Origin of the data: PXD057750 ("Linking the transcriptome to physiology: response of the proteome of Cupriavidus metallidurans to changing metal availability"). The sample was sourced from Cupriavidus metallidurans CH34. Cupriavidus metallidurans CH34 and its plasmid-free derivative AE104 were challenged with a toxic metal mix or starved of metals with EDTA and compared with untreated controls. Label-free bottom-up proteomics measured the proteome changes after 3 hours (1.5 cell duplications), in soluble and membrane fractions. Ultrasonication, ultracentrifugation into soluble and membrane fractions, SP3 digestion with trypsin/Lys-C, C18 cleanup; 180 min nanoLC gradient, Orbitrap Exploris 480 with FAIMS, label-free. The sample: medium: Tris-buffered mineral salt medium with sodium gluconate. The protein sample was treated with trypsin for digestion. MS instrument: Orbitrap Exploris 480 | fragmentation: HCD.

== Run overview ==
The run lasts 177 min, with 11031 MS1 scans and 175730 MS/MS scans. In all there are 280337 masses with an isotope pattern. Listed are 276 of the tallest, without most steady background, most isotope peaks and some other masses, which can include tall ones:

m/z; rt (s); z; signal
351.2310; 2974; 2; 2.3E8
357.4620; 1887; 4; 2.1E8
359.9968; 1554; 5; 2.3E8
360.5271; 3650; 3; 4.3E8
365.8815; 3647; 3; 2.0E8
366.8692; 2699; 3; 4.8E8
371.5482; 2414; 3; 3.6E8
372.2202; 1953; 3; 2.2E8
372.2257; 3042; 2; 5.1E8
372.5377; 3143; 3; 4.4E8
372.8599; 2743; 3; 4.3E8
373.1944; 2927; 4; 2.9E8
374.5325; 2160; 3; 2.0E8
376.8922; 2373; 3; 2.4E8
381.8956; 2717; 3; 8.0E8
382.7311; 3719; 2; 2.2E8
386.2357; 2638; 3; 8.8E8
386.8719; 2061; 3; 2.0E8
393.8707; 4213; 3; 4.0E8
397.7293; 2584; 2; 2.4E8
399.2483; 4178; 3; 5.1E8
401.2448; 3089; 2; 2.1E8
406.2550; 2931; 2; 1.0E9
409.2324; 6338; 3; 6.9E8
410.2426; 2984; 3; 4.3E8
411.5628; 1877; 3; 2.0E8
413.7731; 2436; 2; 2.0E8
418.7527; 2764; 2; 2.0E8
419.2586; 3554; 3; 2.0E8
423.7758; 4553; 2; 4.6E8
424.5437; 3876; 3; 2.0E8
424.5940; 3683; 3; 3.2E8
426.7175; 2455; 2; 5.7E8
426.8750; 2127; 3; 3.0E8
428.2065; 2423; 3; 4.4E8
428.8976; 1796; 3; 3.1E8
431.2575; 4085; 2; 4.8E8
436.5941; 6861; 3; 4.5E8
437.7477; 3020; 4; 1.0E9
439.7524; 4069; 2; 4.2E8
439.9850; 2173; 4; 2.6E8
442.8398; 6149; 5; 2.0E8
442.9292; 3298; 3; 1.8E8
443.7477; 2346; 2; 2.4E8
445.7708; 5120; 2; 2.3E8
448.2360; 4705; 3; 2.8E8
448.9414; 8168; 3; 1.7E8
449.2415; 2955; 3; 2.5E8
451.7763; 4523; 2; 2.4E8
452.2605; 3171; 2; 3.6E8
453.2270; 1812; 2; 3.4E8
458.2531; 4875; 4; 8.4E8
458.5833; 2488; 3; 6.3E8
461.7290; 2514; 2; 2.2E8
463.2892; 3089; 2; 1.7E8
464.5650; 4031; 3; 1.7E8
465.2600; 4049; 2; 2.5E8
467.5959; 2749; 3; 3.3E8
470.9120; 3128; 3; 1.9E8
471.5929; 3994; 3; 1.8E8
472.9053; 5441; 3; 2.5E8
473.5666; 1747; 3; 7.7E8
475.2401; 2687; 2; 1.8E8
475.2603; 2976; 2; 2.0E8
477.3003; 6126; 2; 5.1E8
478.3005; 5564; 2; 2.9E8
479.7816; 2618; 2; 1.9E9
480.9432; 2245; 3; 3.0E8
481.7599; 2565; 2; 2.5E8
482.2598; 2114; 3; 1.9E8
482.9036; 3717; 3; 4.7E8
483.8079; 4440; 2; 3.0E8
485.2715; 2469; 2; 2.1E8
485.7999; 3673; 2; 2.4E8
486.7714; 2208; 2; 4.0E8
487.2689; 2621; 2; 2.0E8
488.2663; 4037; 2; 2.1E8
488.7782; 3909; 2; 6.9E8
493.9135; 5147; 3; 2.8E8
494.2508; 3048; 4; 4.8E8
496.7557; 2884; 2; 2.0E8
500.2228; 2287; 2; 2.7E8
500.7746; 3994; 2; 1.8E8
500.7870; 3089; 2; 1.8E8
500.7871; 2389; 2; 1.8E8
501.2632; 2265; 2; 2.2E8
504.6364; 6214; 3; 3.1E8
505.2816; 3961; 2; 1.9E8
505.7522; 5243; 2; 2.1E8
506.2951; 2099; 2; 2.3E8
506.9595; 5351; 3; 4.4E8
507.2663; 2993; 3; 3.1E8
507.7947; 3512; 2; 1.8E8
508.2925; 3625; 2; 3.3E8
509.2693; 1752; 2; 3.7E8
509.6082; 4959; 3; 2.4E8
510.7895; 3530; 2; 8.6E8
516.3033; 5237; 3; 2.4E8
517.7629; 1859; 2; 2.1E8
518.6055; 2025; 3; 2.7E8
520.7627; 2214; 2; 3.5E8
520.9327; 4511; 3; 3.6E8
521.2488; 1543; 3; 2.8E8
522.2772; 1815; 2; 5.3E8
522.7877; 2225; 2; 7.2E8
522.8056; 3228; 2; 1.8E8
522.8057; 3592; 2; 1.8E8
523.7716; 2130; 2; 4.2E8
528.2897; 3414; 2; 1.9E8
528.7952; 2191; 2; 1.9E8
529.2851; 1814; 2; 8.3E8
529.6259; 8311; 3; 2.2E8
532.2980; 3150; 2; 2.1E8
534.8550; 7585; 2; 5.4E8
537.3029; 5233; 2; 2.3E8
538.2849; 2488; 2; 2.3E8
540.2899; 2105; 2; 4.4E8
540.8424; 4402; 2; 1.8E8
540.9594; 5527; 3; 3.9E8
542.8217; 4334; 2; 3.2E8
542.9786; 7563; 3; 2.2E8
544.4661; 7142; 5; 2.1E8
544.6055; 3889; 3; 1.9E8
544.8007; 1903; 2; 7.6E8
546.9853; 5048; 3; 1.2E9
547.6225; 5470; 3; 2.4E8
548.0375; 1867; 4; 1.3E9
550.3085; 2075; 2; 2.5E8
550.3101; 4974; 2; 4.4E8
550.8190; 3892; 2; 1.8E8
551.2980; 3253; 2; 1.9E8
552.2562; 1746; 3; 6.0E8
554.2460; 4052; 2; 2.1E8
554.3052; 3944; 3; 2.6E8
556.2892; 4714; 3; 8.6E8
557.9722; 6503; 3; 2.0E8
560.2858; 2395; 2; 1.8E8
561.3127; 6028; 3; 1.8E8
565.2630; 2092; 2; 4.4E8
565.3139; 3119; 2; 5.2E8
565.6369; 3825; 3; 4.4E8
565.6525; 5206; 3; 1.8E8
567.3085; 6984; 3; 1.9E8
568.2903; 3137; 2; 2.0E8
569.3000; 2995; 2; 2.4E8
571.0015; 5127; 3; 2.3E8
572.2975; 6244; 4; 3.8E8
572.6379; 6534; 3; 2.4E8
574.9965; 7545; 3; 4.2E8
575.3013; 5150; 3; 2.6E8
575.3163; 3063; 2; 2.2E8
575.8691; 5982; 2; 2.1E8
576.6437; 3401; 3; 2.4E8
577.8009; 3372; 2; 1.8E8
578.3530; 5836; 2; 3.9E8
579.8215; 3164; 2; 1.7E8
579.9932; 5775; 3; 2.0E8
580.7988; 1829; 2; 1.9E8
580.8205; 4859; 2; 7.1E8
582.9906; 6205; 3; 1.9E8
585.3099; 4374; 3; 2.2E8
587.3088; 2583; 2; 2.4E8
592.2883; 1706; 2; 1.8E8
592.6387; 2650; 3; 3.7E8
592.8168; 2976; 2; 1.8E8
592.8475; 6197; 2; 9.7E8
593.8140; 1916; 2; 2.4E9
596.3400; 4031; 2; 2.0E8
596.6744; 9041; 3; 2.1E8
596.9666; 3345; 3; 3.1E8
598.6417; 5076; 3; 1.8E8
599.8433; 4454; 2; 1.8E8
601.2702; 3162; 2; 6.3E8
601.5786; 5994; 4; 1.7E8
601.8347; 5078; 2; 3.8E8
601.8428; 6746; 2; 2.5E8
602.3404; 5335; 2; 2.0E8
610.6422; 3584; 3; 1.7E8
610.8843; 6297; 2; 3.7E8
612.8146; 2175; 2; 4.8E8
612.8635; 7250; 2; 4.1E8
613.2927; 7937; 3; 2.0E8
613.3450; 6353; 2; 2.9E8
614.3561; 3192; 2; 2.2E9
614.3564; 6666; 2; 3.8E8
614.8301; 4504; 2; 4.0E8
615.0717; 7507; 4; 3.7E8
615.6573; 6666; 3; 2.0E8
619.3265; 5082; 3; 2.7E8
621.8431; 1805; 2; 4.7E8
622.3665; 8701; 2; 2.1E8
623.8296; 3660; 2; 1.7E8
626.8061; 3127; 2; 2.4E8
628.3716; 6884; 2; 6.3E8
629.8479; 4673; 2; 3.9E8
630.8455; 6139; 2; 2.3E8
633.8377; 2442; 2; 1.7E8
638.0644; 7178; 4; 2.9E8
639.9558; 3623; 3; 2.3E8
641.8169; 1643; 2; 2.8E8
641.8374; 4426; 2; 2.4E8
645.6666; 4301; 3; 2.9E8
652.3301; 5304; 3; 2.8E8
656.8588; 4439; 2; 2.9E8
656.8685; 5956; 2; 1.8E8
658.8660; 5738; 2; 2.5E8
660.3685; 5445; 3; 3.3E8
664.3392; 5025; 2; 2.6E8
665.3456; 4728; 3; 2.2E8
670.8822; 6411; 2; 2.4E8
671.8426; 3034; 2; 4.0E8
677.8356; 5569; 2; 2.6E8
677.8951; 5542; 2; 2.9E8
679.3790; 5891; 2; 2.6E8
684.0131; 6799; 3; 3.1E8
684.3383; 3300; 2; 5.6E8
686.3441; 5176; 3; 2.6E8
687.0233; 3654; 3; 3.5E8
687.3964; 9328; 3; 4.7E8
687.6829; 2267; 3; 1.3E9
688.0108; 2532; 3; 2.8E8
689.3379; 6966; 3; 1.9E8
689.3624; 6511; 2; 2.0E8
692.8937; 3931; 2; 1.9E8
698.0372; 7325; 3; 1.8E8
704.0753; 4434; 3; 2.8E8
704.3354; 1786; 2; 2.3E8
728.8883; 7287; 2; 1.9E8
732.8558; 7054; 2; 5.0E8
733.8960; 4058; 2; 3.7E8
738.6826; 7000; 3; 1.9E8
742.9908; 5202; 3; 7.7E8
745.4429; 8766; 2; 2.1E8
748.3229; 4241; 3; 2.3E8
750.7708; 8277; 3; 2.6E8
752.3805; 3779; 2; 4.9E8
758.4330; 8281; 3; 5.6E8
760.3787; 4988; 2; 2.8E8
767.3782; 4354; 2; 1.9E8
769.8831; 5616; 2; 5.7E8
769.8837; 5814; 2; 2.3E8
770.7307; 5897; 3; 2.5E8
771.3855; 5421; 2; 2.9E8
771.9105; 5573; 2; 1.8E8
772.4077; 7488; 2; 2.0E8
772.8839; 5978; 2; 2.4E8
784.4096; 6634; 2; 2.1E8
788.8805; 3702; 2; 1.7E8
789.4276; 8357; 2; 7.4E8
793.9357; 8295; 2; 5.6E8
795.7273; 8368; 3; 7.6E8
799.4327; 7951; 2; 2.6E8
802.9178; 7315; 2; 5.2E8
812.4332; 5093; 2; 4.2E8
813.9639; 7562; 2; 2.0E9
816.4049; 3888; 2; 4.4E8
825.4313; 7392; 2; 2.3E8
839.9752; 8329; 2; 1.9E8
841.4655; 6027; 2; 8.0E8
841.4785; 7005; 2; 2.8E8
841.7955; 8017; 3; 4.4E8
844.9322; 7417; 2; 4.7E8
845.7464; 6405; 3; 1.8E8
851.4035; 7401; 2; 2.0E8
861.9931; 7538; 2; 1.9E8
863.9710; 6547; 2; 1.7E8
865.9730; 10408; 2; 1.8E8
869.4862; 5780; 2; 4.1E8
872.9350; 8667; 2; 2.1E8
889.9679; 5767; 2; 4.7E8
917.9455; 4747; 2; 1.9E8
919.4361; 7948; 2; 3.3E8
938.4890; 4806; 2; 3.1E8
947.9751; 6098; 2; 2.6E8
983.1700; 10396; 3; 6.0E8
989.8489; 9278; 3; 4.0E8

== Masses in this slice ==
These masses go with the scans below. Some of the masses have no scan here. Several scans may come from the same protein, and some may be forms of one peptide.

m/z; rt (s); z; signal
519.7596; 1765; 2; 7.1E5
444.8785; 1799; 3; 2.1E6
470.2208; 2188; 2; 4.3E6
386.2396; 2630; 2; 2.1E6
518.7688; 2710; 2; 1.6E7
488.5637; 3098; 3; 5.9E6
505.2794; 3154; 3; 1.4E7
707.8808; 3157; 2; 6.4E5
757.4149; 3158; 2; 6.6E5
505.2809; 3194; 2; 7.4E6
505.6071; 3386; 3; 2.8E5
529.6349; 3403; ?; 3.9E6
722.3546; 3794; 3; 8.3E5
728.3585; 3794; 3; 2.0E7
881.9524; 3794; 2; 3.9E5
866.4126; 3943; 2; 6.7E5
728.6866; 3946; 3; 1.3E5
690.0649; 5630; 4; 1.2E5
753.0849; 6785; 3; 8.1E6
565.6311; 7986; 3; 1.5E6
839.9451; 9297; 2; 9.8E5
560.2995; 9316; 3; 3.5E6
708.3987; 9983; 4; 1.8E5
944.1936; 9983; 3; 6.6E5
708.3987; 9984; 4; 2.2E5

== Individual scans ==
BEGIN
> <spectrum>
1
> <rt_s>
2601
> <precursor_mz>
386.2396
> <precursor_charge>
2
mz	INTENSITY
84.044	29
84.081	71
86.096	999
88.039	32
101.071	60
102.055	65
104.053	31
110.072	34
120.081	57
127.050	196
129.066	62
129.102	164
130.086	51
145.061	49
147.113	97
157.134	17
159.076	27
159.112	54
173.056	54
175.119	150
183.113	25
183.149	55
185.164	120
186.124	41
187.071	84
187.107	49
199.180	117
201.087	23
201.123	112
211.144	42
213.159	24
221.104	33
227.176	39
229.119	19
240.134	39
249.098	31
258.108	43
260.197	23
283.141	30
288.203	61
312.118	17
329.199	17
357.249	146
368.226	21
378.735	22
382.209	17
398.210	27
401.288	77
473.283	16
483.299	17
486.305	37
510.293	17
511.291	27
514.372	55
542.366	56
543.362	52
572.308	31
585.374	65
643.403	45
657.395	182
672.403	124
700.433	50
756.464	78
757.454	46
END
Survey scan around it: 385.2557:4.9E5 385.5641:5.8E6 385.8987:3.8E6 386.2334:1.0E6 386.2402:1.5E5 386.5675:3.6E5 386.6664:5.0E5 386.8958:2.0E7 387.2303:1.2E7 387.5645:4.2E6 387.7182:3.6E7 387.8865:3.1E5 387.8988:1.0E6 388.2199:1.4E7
Possible identities: {"AGEILIR": "very strong, 98%"}
Source protein: Zinc-binding dehydrogenase superfamily (Quinone oxidoreductase, NADPH dependent) (Rmet_0924, Q1LPW6)
Peak assignments:
  84.044 immonium E-H2O
  86.096 immonium L/I
  101.071 a2
  102.055 immonium E
  129.066 b2
  175.119 y1
  258.108 b3
  288.203 y2
  401.288 y3
  514.372 y4
  700.433 y6

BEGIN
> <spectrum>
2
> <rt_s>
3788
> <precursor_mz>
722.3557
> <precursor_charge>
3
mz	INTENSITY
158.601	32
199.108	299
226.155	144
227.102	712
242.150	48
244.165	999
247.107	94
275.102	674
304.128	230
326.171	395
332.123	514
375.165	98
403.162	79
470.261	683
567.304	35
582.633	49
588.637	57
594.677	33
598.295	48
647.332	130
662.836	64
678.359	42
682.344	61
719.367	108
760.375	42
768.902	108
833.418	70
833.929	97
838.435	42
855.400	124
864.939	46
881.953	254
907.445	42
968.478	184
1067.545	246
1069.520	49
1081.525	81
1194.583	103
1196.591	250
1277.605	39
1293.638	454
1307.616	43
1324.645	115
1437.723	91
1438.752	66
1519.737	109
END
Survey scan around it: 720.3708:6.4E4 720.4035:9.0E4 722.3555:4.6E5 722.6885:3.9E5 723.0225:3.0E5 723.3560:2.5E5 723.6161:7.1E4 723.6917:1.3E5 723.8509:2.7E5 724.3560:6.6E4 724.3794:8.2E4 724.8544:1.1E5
Possible identities: {"[Glu->pyro-Glu]-EYGAPEVLQETQRPDPEPK": "moderate, 75%"}
Source protein: Zinc-binding dehydrogenase superfamily (Quinone oxidoreductase, NADPH dependent) (Rmet_0924, Q1LPW6), if the peptide is right
Peak assignments:
  199.108 int PE-CO
  226.155 y2-H2O
  227.102 int PE
  242.150 int LQ
  244.165 y2
  247.107 a2
  275.102 b2
  304.128 a3
  326.171 int PEV
  332.123 b3
  375.165 a4
  403.162 b4
  470.261 y4
  662.836 y11²⁺
  682.344 y6
  719.367 y12²⁺
  768.902 y13²⁺
  833.418 y14²⁺
  838.435 y7
  881.953 y15²⁺
  1067.545 y9
  1196.591 y10
  1307.616 y11-NH3
  1324.645 y11
  1437.723 y12

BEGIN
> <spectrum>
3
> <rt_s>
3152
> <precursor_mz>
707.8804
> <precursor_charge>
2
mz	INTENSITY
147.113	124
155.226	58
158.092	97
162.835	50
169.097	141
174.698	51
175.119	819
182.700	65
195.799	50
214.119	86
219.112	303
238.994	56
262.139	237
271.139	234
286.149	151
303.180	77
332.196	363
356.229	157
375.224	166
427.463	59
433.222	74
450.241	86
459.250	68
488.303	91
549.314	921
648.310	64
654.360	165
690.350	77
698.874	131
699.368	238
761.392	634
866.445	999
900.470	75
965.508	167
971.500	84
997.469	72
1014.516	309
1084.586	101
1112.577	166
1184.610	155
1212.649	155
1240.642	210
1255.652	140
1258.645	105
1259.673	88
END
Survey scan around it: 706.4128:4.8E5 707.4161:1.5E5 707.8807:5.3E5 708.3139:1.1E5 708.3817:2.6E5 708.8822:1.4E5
Possible identities: {"AAAGINRPDVFQR": "very strong, 99%"}
Source protein: Zinc-binding dehydrogenase superfamily (Quinone oxidoreductase, NADPH dependent) (Rmet_0924, Q1LPW6)
Peak assignments:
  158.092 y1-NH3
  175.119 y1
  214.119 b3
  271.139 b4
  286.149 y2-NH3
  303.180 y2
  433.222 y3-NH3
  450.241 y3
  459.250 y7²⁺
  549.314 y4
  654.360 b7
  698.874 parent-H2O²⁺
  699.368 parent-NH3²⁺
  761.392 y6
  866.445 b9
  900.470 y7-NH3
  965.508 b10
  1014.516 y8-NH3
  1084.586 a11
  1112.577 b11
  1184.610 y10-NH3
  1212.649 a12
  1240.642 b12
  1255.652 y11-NH3

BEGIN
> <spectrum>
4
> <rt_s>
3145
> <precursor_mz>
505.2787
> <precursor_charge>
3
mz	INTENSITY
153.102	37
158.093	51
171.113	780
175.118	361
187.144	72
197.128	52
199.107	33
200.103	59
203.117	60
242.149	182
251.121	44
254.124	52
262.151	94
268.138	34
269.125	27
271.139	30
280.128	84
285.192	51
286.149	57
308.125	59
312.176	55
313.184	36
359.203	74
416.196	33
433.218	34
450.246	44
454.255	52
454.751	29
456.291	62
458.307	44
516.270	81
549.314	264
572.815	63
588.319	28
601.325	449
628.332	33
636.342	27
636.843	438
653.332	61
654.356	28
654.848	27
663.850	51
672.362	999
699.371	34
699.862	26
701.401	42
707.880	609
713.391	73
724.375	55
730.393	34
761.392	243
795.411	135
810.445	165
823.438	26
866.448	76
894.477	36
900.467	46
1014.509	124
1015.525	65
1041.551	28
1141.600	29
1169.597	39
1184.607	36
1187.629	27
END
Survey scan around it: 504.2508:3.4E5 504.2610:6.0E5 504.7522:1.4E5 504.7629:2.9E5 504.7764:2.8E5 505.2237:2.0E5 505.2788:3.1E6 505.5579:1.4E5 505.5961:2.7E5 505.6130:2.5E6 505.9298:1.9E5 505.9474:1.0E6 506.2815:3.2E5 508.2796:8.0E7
Relative to scan 3, this peptide measures about 99.07 Da heavier. Recurring here: scan 3's y1, y3, y4 and y6. Shifted by that mass: scan 3's b3 to 313.184 (b4 here).
Possible identities: {"VAAAGINRPDVFQR": "very strong, 99%"}
Source protein: Zinc-binding dehydrogenase superfamily (Quinone oxidoreductase, NADPH dependent) (Rmet_0924, Q1LPW6)
Peak assignments:
  153.102 b2-H2O
  158.093 y1-NH3
  171.113 b2
  175.118 y1
  200.103 int AAG
  242.149 b3
  271.139 int AAAG
  285.192 a4
  286.149 y2-NH3
  313.184 b4
  433.218 y3-NH3
  450.246 y3
  516.270 y8²⁺
  549.314 y4
  572.815 y9²⁺
  601.325 y10²⁺
  628.332 y11-NH3²⁺
  636.843 y11²⁺
  663.850 y12-NH3²⁺
  672.362 y12²⁺
  699.371 y13-NH3²⁺
  707.880 y13²⁺
  761.392 y6
  900.467 y7-NH3
  1014.509 y8-NH3
  1184.607 y10-NH3

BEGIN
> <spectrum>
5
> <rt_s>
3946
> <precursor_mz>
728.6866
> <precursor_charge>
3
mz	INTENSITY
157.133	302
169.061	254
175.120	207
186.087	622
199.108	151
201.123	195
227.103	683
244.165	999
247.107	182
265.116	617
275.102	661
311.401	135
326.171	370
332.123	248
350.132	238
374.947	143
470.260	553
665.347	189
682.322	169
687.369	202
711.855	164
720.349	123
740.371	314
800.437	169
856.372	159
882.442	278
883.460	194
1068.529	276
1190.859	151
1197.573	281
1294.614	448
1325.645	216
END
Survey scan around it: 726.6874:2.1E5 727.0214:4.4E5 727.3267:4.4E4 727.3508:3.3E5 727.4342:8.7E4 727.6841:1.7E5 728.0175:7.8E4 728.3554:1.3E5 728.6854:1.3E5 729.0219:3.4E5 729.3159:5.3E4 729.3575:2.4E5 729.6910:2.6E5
Possible identities: {"EYGAPEVLQETQ[Deamidated]RPDPEPK": "strong, 85%"}
Source protein: Zinc-binding dehydrogenase superfamily (Quinone oxidoreductase, NADPH dependent) (Rmet_0924, Q1LPW6)
Peak assignments:
  199.108 int PE-CO
  227.103 int PE
  244.165 y2
  265.116 a2
  275.102 b2-H2O
  326.171 int PEV
  332.123 b3-H2O
  350.132 b3
  470.260 y4
  882.442 y15²⁺
  1068.529 y9
  1197.573 y10

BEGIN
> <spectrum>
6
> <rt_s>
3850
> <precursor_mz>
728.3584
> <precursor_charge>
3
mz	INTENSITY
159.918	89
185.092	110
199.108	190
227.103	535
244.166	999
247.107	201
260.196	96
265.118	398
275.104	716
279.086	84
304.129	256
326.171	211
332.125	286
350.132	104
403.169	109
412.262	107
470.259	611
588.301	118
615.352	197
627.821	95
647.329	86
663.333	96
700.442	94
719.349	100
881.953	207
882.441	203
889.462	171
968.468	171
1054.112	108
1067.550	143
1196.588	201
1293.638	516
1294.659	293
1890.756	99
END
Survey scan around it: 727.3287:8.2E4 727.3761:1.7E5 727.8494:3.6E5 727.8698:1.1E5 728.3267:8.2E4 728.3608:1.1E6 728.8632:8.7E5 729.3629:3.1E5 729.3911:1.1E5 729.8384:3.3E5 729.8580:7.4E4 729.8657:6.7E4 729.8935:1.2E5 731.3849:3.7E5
Compared with scan 5, this peptide measures about 0.98 Da lighter. The peaks in common include that scan's b3, y2 and y4. Moved by the same mass, divided by the ion's charge: scan 5's y9 to 1067.550, y10 to 1196.588, y15²⁺ to 881.953.
Possible identities: {"EYGAPEVLQETQRPDPEPK": "strong, 90%"}
Source protein: Zinc-binding dehydrogenase superfamily (Quinone oxidoreductase, NADPH dependent) (Rmet_0924, Q1LPW6)
Peak assignments:
  199.108 int PE-CO
  227.103 int PE
  244.166 y2
  265.118 a2
  275.104 b2-H2O
  326.171 int PEV
  332.125 b3-H2O
  350.132 b3
  470.259 y4
  881.953 y15²⁺
  1067.550 y9
  1196.588 y10

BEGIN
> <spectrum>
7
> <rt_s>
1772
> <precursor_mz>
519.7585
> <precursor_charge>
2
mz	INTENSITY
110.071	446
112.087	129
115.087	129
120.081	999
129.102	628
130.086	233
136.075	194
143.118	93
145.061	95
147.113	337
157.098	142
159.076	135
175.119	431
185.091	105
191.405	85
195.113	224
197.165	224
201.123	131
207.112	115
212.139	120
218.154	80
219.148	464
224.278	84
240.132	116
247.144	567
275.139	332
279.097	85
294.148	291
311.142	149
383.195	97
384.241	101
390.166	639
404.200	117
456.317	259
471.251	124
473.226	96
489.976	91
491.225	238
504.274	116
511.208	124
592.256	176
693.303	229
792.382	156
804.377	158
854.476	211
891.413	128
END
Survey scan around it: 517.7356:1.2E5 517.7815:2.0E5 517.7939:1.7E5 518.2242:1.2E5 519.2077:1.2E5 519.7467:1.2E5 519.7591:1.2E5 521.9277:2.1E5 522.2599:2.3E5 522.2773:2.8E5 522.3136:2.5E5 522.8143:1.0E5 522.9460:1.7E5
Possible identities: {"VFVTAGSDDK": "moderate, 80%"}
Source protein: Zinc-binding dehydrogenase superfamily (Quinone oxidoreductase, NADPH dependent) (Rmet_0924, Q1LPW6), if the peptide is right
Peak assignments:
  120.081 immonium F
  129.102 y1-H2O
  130.086 y1-NH3
  147.113 y1
  219.148 a2
  247.144 b2
  592.256 y6
  693.303 y7
  792.382 y8

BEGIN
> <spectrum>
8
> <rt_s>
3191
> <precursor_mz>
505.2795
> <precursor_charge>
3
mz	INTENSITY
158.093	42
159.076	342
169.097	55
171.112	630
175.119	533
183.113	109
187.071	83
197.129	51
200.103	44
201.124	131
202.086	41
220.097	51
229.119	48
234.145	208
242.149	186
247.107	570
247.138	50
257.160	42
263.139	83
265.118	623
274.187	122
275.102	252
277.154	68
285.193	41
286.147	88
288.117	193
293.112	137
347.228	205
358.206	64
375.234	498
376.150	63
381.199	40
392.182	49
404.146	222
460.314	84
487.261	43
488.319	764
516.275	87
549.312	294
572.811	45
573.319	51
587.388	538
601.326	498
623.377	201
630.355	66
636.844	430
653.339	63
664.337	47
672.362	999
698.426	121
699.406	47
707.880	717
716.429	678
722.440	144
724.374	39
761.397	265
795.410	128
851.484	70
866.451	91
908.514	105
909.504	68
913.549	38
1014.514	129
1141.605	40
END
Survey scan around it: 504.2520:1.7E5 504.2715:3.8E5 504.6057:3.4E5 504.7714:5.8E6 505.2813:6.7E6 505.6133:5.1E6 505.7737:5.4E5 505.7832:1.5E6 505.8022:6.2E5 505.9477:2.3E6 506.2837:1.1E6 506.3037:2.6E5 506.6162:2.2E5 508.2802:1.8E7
Same precursor as scan 4. The peaks in common include that scan's y4, y6, y8²⁺, y9²⁺, y10²⁺, y11²⁺, y12²⁺ and y13²⁺.
Possible identities: {"VAAAGINRPDVFQR": "very strong, 99%"}
Source protein: Zinc-binding dehydrogenase superfamily (Quinone oxidoreductase, NADPH dependent) (Rmet_0924, Q1LPW6)
Peak assignments:
  158.093 y1-NH3
  171.112 b2
  175.119 y1
  200.103 int AAG
  242.149 b3
  286.147 y2-NH3
  381.199 y6²⁺
  516.275 y8²⁺
  549.312 y4
  572.811 y9²⁺
  601.326 y10²⁺
  636.844 y11²⁺
  664.337 y5
  672.362 y12²⁺
  707.880 y13²⁺
  761.397 y6
  1014.514 y8-NH3
Apparently also in the isolation window: EYEVITVR [z=2] - y2 274.187, b2 293.112, y3 375.234, y4 488.319, y5 587.388, y6 716.429

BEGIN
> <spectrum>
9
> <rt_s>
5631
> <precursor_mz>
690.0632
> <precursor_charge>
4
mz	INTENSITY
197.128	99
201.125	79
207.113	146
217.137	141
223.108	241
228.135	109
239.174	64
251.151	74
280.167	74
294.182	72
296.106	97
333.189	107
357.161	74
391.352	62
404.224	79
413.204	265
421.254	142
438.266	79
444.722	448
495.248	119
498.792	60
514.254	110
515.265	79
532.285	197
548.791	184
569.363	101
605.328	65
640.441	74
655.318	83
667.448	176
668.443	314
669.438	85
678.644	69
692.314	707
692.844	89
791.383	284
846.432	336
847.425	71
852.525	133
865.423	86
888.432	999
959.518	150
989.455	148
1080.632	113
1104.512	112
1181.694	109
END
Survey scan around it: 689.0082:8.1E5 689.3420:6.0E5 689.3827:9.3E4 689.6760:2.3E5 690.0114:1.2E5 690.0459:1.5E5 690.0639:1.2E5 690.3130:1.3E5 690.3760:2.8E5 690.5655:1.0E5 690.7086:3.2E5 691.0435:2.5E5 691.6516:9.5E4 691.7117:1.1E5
Possible identities: no peptide assigned

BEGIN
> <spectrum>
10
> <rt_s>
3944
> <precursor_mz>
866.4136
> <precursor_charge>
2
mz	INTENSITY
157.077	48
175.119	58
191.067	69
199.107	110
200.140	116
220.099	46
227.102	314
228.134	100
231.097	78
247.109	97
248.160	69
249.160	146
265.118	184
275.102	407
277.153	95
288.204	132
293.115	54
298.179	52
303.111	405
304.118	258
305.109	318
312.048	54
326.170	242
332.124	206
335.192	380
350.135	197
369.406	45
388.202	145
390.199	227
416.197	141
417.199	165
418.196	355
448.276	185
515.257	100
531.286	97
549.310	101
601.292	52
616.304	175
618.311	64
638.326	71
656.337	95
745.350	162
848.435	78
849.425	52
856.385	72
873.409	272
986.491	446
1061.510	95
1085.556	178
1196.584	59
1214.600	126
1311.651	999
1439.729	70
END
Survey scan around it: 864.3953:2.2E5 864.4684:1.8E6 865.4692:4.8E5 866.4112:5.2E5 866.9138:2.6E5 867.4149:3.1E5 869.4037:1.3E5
Relative to scan 6, this peptide measures about 451.24 Da lighter. Shared peaks include scan 6's b3. Shifted by that mass, divided by the ion's charge: scan 6's y9 to 616.304 (y5 here), y10 to 745.350 (y6 here), y15²⁺ to 656.337 (y11²⁺ here).
Possible identities: {"EYGAPEVLQETQRPD": "very strong, 99%"}
Source protein: Zinc-binding dehydrogenase superfamily (Quinone oxidoreductase, NADPH dependent) (Rmet_0924, Q1LPW6)
Peak assignments:
  199.107 int PE-CO
  227.102 int PE
  231.097 y2
  265.118 a2
  275.102 b2-H2O
  293.115 b2
  326.170 int PEV
  332.124 b3-H2O
  350.135 b3
  515.257 y4
  616.304 y5
  656.337 y11²⁺
  745.350 y6
  856.385 y7-NH3
  873.409 y7
  986.491 y8
  1085.556 y9
  1196.584 y10-H2O
  1214.600 y10
  1311.651 y11
  1439.729 y13

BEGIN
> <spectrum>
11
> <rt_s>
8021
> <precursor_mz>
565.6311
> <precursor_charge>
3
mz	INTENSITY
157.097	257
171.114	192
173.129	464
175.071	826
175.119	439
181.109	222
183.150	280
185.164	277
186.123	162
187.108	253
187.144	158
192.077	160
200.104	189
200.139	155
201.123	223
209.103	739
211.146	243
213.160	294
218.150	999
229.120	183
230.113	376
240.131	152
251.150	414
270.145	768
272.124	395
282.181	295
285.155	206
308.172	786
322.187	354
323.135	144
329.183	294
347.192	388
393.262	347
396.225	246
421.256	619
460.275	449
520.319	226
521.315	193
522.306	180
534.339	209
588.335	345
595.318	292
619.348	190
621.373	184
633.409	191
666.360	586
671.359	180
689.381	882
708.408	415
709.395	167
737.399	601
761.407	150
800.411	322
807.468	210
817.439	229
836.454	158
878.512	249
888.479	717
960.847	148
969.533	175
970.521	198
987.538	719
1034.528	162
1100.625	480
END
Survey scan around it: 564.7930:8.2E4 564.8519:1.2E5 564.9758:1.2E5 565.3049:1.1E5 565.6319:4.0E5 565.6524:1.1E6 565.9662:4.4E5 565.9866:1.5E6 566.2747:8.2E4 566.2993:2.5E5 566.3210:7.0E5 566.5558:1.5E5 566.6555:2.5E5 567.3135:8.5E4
Possible identities: {"GVDVILDM[Oxidation]VAGSYLAR": "strong, 90%"}
Source protein: Zinc-binding dehydrogenase superfamily (Quinone oxidoreductase, NADPH dependent) (Rmet_0924, Q1LPW6)
Peak assignments:
  157.097 b2
  175.119 y1
  272.124 b3
  522.306 y4
  666.360 y6
  737.399 y7
  836.454 y8
  1034.528 y10-CH4SO
Apparently also in the isolation window: SSLVAHLVAQTQLEAK [z=3] - b2 175.071, y2 218.150, y3 347.192, y4 460.275, y5 588.335, b6 595.318, y6 689.381, b7 708.408, b8 807.468, y7 817.439, b9 878.512, y8 888.479, y10 1100.625

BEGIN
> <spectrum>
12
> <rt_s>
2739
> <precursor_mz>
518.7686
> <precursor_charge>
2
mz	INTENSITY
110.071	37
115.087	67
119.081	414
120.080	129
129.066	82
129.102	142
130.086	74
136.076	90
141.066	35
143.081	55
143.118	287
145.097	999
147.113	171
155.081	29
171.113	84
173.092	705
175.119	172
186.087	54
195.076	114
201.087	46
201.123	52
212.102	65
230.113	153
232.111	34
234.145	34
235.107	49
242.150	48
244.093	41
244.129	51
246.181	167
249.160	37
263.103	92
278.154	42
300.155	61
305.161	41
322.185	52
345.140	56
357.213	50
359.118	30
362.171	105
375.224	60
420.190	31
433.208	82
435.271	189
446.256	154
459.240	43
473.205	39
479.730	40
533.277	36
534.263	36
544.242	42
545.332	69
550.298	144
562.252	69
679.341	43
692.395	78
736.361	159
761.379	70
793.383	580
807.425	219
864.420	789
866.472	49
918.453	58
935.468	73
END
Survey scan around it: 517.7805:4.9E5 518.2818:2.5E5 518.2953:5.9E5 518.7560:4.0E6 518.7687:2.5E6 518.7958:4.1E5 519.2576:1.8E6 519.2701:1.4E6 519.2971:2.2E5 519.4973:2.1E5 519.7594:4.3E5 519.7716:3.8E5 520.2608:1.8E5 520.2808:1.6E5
Possible identities: {"TQDFVAEVK": "very strong, 99%"}
Source protein: Zinc-binding dehydrogenase superfamily (Quinone oxidoreductase, NADPH dependent) (Rmet_0924, Q1LPW6)
Peak assignments:
  120.080 immonium F
  129.102 y1-H2O
  130.086 y1-NH3
  147.113 y1
  212.102 b2-H2O
  230.113 b2
  246.181 y2
  345.140 b3
  357.213 y3-H2O
  375.224 y3
  446.256 y4
  459.240 y8-H2O²⁺
  545.332 y5
  692.395 y6
  807.425 y7
  918.453 y8-NH3
Apparently also in the isolation window: TAAGGEDLFR [z=2] - b2 173.092, y1 175.119, b3 244.129, y2 322.185, y3 435.271, y4 550.298, y5 679.341, y6 736.361, y7 793.383, y8 864.420

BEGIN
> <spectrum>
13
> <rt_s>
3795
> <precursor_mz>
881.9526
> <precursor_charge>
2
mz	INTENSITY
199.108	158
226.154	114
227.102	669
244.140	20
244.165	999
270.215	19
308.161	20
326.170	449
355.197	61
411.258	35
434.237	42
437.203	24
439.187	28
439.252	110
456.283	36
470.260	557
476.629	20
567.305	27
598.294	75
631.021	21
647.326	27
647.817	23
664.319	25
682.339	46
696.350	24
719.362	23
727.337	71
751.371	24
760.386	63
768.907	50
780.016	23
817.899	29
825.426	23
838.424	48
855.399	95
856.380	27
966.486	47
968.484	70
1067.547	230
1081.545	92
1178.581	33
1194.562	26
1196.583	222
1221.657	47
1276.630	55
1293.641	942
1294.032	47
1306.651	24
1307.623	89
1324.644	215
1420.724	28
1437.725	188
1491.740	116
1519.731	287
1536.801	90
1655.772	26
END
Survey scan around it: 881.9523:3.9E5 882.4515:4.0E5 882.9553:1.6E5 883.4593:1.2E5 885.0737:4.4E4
Against scan 6, the neutral mass is about 420.16 Da lighter. The two peak together, so the shorter may have broken off the longer in the ion source. Shared peaks include scan 6's y2, y4, y9 and y10.
Possible identities: {"PEVLQETQRPDPEPK": "very strong, 99%"}
Source protein: Zinc-binding dehydrogenase superfamily (Quinone oxidoreductase, NADPH dependent) (Rmet_0924, Q1LPW6)
Peak assignments:
  199.108 a2
  226.154 y2-H2O
  227.102 b2
  244.165 y2
  308.161 b3-H2O
  326.170 b3
  355.197 y3-H2O
  411.258 a4
  439.252 b4
  470.260 y4
  567.305 b5
  647.326 b11²⁺
  664.319 y6-H2O
  682.339 y6
  696.350 b6
  719.362 y12²⁺
  751.371 b13-H2O²⁺
  760.386 b13²⁺
  768.907 y13²⁺
  966.486 y8
  1067.547 y9
  1081.545 b9
  1178.581 y10-H2O
  1196.583 y10
  1276.630 b11-NH3
  1293.641 b11
  1306.651 y11-H2O
  1307.623 y11-NH3
  1324.644 y11
  1420.724 y12-NH3
  1437.725 y12
  1491.740 a13
  1519.731 b13
  1536.801 y13

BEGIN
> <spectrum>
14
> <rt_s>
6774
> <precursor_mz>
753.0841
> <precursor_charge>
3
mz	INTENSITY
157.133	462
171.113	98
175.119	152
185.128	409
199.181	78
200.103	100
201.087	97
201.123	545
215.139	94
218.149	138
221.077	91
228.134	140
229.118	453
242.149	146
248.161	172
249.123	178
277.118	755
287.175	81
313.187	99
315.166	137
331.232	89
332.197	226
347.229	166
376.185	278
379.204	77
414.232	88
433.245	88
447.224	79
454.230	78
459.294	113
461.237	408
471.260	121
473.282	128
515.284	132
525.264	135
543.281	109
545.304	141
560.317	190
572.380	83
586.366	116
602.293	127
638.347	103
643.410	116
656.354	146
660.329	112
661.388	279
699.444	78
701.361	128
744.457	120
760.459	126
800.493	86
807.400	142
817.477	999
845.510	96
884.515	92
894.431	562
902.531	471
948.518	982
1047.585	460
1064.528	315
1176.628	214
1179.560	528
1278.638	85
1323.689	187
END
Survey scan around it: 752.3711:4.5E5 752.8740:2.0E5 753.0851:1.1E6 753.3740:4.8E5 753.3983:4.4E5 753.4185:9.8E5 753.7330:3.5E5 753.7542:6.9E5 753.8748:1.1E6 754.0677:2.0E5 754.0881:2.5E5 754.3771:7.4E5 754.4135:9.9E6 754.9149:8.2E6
Possible identities: {"GAAETLLIQGGSSGIGTTAIQIAK": "strong, 90%"}
Source protein: Zinc-binding dehydrogenase superfamily (Quinone oxidoreductase, NADPH dependent) (Rmet_0924, Q1LPW6)
Peak assignments:
  200.103 b3
  201.123 y2-NH3
  218.149 y2
  331.232 y3
  459.294 y4
  515.284 a6
  525.264 b6-H2O
  543.281 b6
  572.380 y5
  638.347 b7-H2O
  643.410 y6
  656.354 b7
  744.457 y7
  845.510 y8
  884.515 y9-H2O
  902.531 y9
Apparently also in the isolation window: DLVDGLSFDELQR [z=2] - y1 175.119, b2 229.118, y4 545.304, y5 660.329, y6 807.400, y7 894.431, y10 1179.560, y11 1278.638

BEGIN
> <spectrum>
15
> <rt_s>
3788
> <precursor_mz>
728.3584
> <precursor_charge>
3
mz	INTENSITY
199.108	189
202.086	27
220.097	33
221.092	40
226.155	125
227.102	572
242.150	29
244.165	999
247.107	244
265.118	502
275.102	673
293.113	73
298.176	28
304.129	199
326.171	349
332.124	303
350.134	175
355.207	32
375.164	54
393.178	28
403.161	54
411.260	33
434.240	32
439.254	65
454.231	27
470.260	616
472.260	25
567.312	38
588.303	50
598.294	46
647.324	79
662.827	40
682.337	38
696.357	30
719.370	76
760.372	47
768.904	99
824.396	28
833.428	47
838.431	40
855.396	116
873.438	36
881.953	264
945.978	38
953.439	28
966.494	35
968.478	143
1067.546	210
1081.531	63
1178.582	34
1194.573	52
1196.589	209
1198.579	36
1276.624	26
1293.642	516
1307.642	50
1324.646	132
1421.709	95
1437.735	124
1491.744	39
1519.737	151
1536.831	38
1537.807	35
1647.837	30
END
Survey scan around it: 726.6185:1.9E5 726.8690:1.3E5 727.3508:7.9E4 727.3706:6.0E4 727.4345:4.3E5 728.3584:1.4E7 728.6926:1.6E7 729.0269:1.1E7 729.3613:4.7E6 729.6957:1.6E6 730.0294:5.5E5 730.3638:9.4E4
Same precursor as scan 6. The peaks in common include scan 6's b3, y2, y4, y9, y10 and y15²⁺.
Possible identities: {"EYGAPEVLQETQRPDPEPK": "very strong, 99%"}
Source protein: Zinc-binding dehydrogenase superfamily (Quinone oxidoreductase, NADPH dependent) (Rmet_0924, Q1LPW6)
Peak assignments:
  199.108 int PE-CO
  221.092 int YG
  226.155 y2-H2O
  227.102 int PE
  242.150 int LQ
  244.165 y2
  265.118 a2
  275.102 b2-H2O
  293.113 b2
  326.171 int PEV
  332.124 b3-H2O
  350.134 b3
  403.161 b4-H2O
  439.254 int PEVL
  470.260 y4
  567.312 int PEVLQ
  662.827 y11²⁺
  682.337 y6
  696.357 int PEVLQE
  719.370 y12²⁺
  768.904 y13²⁺
  833.428 y14²⁺
  873.438 y15-NH3²⁺
  881.953 y15²⁺
  945.978 y17²⁺
  966.494 y8
  1067.546 y9
  1178.582 y10-H2O
  1196.589 y10
  1324.646 y11
  1437.735 y12
  1647.837 y14-H2O

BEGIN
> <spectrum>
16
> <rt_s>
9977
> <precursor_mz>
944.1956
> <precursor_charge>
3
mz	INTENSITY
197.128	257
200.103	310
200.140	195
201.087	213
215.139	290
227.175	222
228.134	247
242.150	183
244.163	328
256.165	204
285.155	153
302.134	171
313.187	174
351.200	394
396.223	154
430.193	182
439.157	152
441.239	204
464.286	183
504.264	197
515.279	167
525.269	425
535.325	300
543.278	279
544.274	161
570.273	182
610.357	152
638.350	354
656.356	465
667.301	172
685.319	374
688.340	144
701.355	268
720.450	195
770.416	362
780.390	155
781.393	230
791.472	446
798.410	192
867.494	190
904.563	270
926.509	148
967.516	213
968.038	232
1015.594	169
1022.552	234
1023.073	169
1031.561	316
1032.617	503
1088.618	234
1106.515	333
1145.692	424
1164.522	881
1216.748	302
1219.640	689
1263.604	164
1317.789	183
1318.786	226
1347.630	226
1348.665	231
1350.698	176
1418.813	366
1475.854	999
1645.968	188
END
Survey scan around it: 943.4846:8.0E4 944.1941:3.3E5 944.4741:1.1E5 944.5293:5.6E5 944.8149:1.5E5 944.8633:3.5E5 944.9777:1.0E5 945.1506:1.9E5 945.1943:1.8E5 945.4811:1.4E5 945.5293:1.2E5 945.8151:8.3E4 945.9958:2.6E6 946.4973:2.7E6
Compared with scan 14, the neutral mass is about 573.33 Da heavier. Shared peaks include that scan's b3, b6 and b7. Shifted by that mass: that scan's y2 to 791.472 (y7 here), y3 to 904.563 (y8 here), y4 to 1032.617 (y9 here), y5 to 1145.692 (y10 here), y6 to 1216.748 (y11 here).
Possible identities: {"GAAETLLIQGGSSGIGTTAIQIAK[Carbamidomethyl]ALGFK": "strong, 90%"}
Source protein: Zinc-binding dehydrogenase superfamily (Quinone oxidoreductase, NADPH dependent) (Rmet_0924, Q1LPW6)
Peak assignments:
  197.128 int TL-H2O
  200.103 b3
  201.087 int AE
  215.139 int TL
  227.175 int LL
  228.134 int GIG
  242.150 int IQ
  302.134 int AET
  313.187 int AIQ
  351.200 y3
  430.193 b5
  464.286 y4
  515.279 a6
  525.269 b6-H2O
  535.325 y5
  543.278 b6
  638.350 b7-H2O
  656.356 b7
  720.450 y6
  791.472 y7
  904.563 y8
  1015.594 y9-NH3
  1022.552 y21-H2O²⁺
  1023.073 y21-NH3²⁺
  1031.561 y21²⁺
  1032.617 y9
  1145.692 y10
  1216.748 y11
  1317.789 y12
  1318.786 y12 isotope
  1418.813 y13
  1475.854 y14
  1645.968 y16

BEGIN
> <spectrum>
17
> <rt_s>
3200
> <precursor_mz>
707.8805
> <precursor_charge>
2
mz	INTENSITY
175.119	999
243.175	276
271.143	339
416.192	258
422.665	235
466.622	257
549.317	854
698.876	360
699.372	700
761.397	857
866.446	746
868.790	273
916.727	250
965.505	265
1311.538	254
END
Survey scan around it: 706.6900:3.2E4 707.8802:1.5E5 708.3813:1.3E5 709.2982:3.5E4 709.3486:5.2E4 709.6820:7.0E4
The same precursor as scan 3. Shared peaks include scan 3's b4, b9, b10, y1, y4 and y6.
Possible identities: {"AAAGINRPDVFQR": "strong, 90%"}
Source protein: Zinc-binding dehydrogenase superfamily (Quinone oxidoreductase, NADPH dependent) (Rmet_0924, Q1LPW6)
Peak assignments:
  175.119 y1
  271.143 b4
  549.317 y4
  698.876 parent-H2O²⁺
  699.372 parent-NH3²⁺
  761.397 y6
  866.446 b9
  965.505 b10

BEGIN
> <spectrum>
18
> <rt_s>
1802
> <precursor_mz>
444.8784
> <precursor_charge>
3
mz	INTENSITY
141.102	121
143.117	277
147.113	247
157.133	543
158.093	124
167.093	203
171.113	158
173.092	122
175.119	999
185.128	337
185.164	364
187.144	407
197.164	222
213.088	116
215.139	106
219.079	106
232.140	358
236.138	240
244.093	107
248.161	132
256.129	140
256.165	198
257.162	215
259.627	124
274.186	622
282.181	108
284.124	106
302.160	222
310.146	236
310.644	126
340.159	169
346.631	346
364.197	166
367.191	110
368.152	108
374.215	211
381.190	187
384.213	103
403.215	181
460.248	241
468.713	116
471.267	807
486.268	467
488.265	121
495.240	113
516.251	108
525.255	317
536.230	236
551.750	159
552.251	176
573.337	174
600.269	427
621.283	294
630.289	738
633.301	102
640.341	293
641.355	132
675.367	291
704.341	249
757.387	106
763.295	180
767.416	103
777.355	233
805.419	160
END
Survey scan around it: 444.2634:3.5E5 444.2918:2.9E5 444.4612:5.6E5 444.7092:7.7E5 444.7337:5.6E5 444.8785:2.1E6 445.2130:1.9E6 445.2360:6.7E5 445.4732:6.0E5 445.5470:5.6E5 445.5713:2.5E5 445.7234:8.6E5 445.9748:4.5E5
Possible identities: no confident match

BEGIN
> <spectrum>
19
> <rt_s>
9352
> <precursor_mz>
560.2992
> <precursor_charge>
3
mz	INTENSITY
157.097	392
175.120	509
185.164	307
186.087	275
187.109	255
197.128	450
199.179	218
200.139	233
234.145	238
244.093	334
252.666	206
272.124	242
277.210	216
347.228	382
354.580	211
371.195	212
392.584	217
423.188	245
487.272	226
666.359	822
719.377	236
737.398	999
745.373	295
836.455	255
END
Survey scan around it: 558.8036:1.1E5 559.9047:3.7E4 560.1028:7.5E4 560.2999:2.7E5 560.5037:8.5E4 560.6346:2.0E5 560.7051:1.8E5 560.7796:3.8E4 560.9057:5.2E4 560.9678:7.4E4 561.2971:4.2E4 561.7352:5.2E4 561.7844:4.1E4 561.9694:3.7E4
Compared with scan 11, this peptide measures about 16.00 Da lighter. Shared peaks include scan 11's b2, b3, y1, y6, y7 and y8.
Possible identities: {"GVDVILDMVAGSYLAR": "strong, 90%"}
Source protein: Zinc-binding dehydrogenase superfamily (Quinone oxidoreductase, NADPH dependent) (Rmet_0924, Q1LPW6)
Peak assignments:
  157.097 b2
  175.120 y1
  272.124 b3
  371.195 b4
  666.359 y6
  719.377 y7-H2O
  737.398 y7
  836.455 y8

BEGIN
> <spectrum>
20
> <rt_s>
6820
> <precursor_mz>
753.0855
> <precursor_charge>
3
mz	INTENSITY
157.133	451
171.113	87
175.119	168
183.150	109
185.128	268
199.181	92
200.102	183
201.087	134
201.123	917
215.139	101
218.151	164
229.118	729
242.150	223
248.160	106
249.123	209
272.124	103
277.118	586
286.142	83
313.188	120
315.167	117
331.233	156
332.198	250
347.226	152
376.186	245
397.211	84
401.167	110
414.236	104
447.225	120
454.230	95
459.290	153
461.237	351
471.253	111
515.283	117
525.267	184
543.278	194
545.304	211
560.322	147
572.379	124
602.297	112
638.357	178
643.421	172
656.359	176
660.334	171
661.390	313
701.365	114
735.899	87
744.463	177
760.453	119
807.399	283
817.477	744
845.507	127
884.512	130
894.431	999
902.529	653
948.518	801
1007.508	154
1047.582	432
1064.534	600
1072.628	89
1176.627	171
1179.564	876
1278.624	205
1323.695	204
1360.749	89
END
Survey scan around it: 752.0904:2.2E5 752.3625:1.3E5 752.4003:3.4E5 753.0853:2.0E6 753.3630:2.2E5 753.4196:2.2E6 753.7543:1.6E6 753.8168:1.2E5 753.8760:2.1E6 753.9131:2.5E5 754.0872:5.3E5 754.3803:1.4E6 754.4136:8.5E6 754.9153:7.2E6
Same precursor as scan 14. Recurring here: that scan's y2, y3, y4, y5, y6, y7, y8 and y9.
Possible identities: {"GAAETLLIQGGSSGIGTTAIQIAK": "very strong, 99%"}
Source protein: Zinc-binding dehydrogenase superfamily (Quinone oxidoreductase, NADPH dependent) (Rmet_0924, Q1LPW6)
Peak assignments:
  200.102 b3
  201.123 y2-NH3
  218.151 y2
  272.124 int AAE
  313.188 int AIQ
  315.167 int SGIG
  331.233 y3
  414.236 int TAIQ
  459.290 y4
  515.283 a6
  525.267 b6-H2O
  543.278 b6
  572.379 y5
  638.357 b7-H2O
  643.421 y6
  656.359 b7
  735.899 y16-H2O²⁺
  744.463 y7
  845.507 y8
  884.512 y9-H2O
  902.529 y9
  1072.628 y11
  1360.749 y15
Apparently also in the isolation window: DLVDGLSFDELQR [z=2] - y1 175.119, b2 229.118, y4 545.304, y5 660.334, y6 807.399, y7 894.431, y8 1007.508, y9 1064.534, y10 1179.564, y11 1278.624

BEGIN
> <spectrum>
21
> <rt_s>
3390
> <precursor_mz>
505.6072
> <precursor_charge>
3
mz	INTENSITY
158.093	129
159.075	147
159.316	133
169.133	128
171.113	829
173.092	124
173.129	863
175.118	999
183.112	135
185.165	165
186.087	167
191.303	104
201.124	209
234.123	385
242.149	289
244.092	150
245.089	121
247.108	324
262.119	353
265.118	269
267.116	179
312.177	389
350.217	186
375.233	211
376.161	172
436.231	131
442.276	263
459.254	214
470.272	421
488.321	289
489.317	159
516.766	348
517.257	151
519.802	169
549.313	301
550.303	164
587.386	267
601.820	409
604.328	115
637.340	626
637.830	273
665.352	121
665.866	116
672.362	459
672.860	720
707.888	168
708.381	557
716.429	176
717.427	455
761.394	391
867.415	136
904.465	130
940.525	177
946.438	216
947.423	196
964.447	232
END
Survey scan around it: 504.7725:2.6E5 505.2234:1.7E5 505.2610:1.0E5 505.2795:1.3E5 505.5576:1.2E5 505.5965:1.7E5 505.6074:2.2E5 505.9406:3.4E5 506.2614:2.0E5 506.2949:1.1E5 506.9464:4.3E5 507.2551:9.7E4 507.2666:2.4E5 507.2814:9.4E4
Against scan 8, this peptide measures about 0.98 Da heavier. Shared peaks include scan 8's b2, b3, y1, y4 and y6. Moved by the same mass, divided by the ion's charge: scan 8's y8²⁺ to 516.766, y10²⁺ to 601.820, y11²⁺ to 637.340, y12²⁺ to 672.860, y13²⁺ to 708.381.
Possible identities: {"VAAAGIN[Deamidated]RPDVFQR": "very strong, 99%"}
Source protein: Zinc-binding dehydrogenase superfamily (Quinone oxidoreductase, NADPH dependent) (Rmet_0924, Q1LPW6)
Peak assignments:
  158.093 y1-NH3
  171.113 b2
  175.118 y1
  242.149 b3
  459.254 y7²⁺
  516.766 y8²⁺
  549.313 y4
  601.820 y10²⁺
  637.340 y11²⁺
  672.860 y12²⁺
  708.381 y13²⁺
  761.394 y6

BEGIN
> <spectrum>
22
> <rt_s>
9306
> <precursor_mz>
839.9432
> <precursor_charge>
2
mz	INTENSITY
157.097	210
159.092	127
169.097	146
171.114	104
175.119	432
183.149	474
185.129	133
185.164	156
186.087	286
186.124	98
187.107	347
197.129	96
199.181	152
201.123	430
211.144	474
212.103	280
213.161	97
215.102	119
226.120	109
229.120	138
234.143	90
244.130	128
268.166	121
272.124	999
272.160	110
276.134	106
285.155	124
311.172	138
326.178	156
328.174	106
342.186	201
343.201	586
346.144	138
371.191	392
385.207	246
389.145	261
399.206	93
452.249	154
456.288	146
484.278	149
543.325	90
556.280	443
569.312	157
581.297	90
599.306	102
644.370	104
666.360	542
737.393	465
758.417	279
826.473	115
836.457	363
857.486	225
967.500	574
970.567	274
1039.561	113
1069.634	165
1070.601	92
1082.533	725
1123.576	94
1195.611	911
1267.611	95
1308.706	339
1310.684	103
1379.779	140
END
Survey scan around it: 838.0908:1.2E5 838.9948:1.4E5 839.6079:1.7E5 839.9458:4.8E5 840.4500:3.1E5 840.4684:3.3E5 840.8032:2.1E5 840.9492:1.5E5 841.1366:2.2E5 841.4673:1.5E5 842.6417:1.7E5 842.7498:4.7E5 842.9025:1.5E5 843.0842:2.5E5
The same neutral mass as scan 19, in a different charge state. The peaks in common include scan 19's b2, b3, b4, y1, y6, y7 and y8.
Possible identities: {"GVDVILDMVAGSYLAR": "very strong, 99%"}
Source protein: Zinc-binding dehydrogenase superfamily (Quinone oxidoreductase, NADPH dependent) (Rmet_0924, Q1LPW6)
Peak assignments:
  157.097 b2
  171.114 int VA
  175.119 y1
  185.129 int LA
  185.164 int VI-CO
  187.107 int VD-CO
  213.161 int VI
  215.102 int VD
  244.130 a3
  272.124 b3
  346.144 int DMV
  371.191 b4
  484.278 b5
  666.360 y6
  737.393 y7
  836.457 y8
  967.500 y9
  1082.533 y10
  1195.611 y11
  1308.706 y12
Apparently also in the isolation window: DLEPIGMVALTPNVVLVNTSIPAR [z=3] - b2 229.120, y5 543.325, y6 644.370, y7 758.417, y8 857.486, y9 970.567, y10 1069.634

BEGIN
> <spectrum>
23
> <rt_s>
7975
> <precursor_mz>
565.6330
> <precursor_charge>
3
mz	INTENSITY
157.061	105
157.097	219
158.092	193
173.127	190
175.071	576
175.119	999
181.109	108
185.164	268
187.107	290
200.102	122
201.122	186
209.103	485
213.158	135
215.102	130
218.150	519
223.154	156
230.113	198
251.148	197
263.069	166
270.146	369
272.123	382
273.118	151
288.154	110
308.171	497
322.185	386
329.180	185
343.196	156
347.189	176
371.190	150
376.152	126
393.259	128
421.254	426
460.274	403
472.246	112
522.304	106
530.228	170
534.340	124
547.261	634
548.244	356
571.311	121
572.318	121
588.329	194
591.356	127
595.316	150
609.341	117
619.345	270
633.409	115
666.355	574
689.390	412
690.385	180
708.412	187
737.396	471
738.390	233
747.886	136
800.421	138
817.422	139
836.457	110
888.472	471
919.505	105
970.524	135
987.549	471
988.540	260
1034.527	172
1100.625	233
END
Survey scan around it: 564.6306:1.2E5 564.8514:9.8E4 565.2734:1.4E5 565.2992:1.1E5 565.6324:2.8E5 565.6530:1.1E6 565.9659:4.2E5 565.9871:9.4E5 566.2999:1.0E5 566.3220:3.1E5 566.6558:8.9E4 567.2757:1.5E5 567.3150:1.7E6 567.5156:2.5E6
Same precursor as scan 11. Recurring here: that scan's b2, b3, y1, y4, y6, y7 and y8.
Possible identities: {"GVDVILDM[Oxidation]VAGSYLAR": "very strong, 99%"}
Source protein: Zinc-binding dehydrogenase superfamily (Quinone oxidoreductase, NADPH dependent) (Rmet_0924, Q1LPW6)
Peak assignments:
  157.097 b2
  158.092 y1-NH3
  175.119 y1
  272.123 b3
  343.196 a4
  371.190 b4
  376.152 int LDM[Oxidation]
  522.304 y4
  609.341 y5
  666.355 y6
  737.396 y7
  836.457 y8
  1034.527 y10-CH4SO
Apparently also in the isolation window: SSLVAHLVAQTQLEAK [z=3] - b2 175.071, y2 218.150, b3 288.154, y3 347.189, y4 460.274, y5 588.329, b6 595.316, y8 888.472, y9 987.549, y10 1100.625

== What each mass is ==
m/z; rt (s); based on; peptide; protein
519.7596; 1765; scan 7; VFVTAGSDDK (uncertain); Zinc-binding dehydrogenase superfamily (Quinone oxidoreductase, NADPH dependent) (Q1LPW6), if the peptide is right
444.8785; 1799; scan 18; no label; -
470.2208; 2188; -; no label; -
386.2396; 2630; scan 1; AGEILIR; Zinc-binding dehydrogenase superfamily (Quinone oxidoreductase, NADPH dependent) (Q1LPW6)
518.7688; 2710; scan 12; TQDFVAEVK; Zinc-binding dehydrogenase superfamily (Quinone oxidoreductase, NADPH dependent) (Q1LPW6)
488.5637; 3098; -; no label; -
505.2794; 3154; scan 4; VAAAGINRPDVFQR; Zinc-binding dehydrogenase superfamily (Quinone oxidoreductase, NADPH dependent) (Q1LPW6)
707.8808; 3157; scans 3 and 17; AAAGINRPDVFQR; Zinc-binding dehydrogenase superfamily (Quinone oxidoreductase, NADPH dependent) (Q1LPW6)
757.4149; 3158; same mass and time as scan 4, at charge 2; VAAAGINRPDVFQR; Zinc-binding dehydrogenase superfamily (Quinone oxidoreductase, NADPH dependent) (Q1LPW6)
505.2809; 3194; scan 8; VAAAGINRPDVFQR; Zinc-binding dehydrogenase superfamily (Quinone oxidoreductase, NADPH dependent) (Q1LPW6)
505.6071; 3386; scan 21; VAAAGIN[Deamidated]RPDVFQR; Zinc-binding dehydrogenase superfamily (Quinone oxidoreductase, NADPH dependent) (Q1LPW6)
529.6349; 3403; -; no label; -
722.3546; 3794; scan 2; [Glu->pyro-Glu]-EYGAPEVLQETQRPDPEPK (uncertain); Zinc-binding dehydrogenase superfamily (Quinone oxidoreductase, NADPH dependent) (Q1LPW6), if the peptide is right
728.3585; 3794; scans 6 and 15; EYGAPEVLQETQRPDPEPK; Zinc-binding dehydrogenase superfamily (Quinone oxidoreductase, NADPH dependent) (Q1LPW6)
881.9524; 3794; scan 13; PEVLQETQRPDPEPK; Zinc-binding dehydrogenase superfamily (Quinone oxidoreductase, NADPH dependent) (Q1LPW6)
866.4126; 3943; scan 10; EYGAPEVLQETQRPD; Zinc-binding dehydrogenase superfamily (Quinone oxidoreductase, NADPH dependent) (Q1LPW6)
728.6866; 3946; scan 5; EYGAPEVLQETQ[Deamidated]RPDPEPK; Zinc-binding dehydrogenase superfamily (Quinone oxidoreductase, NADPH dependent) (Q1LPW6)
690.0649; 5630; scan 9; no label; -
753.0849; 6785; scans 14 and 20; GAAETLLIQGGSSGIGTTAIQIAK; Zinc-binding dehydrogenase superfamily (Quinone oxidoreductase, NADPH dependent) (Q1LPW6)
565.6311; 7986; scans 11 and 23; GVDVILDM[Oxidation]VAGSYLAR; Zinc-binding dehydrogenase superfamily (Quinone oxidoreductase, NADPH dependent) (Q1LPW6)
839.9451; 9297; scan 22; GVDVILDMVAGSYLAR; Zinc-binding dehydrogenase superfamily (Quinone oxidoreductase, NADPH dependent) (Q1LPW6)
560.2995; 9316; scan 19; GVDVILDMVAGSYLAR; Zinc-binding dehydrogenase superfamily (Quinone oxidoreductase, NADPH dependent) (Q1LPW6)
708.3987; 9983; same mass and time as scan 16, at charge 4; GAAETLLIQGGSSGIGTTAIQIAK[Carbamidomethyl]ALGFK; Zinc-binding dehydrogenase superfamily (Quinone oxidoreductase, NADPH dependent) (Q1LPW6)
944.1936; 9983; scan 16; GAAETLLIQGGSSGIGTTAIQIAK[Carbamidomethyl]ALGFK; Zinc-binding dehydrogenase superfamily (Quinone oxidoreductase, NADPH dependent) (Q1LPW6)
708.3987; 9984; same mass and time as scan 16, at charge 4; GAAETLLIQGGSSGIGTTAIQIAK[Carbamidomethyl]ALGFK; Zinc-binding dehydrogenase superfamily (Quinone oxidoreductase, NADPH dependent) (Q1LPW6)

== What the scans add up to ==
- Scans 1, 3, 4, 5, 6, 8, 10, 11, 12, 13, 14, 15, 16, 17, 19, 20, 21, 22 and 23: 10 peptides of Zinc-binding dehydrogenase superfamily (Quinone oxidoreductase, NADPH dependent) (Rmet_0924, Q1LPW6). These scans cover residues 8-47, 147-175, 202-210 and 217-232 of its 334 residues. Scans 2 and 7 may belong here too.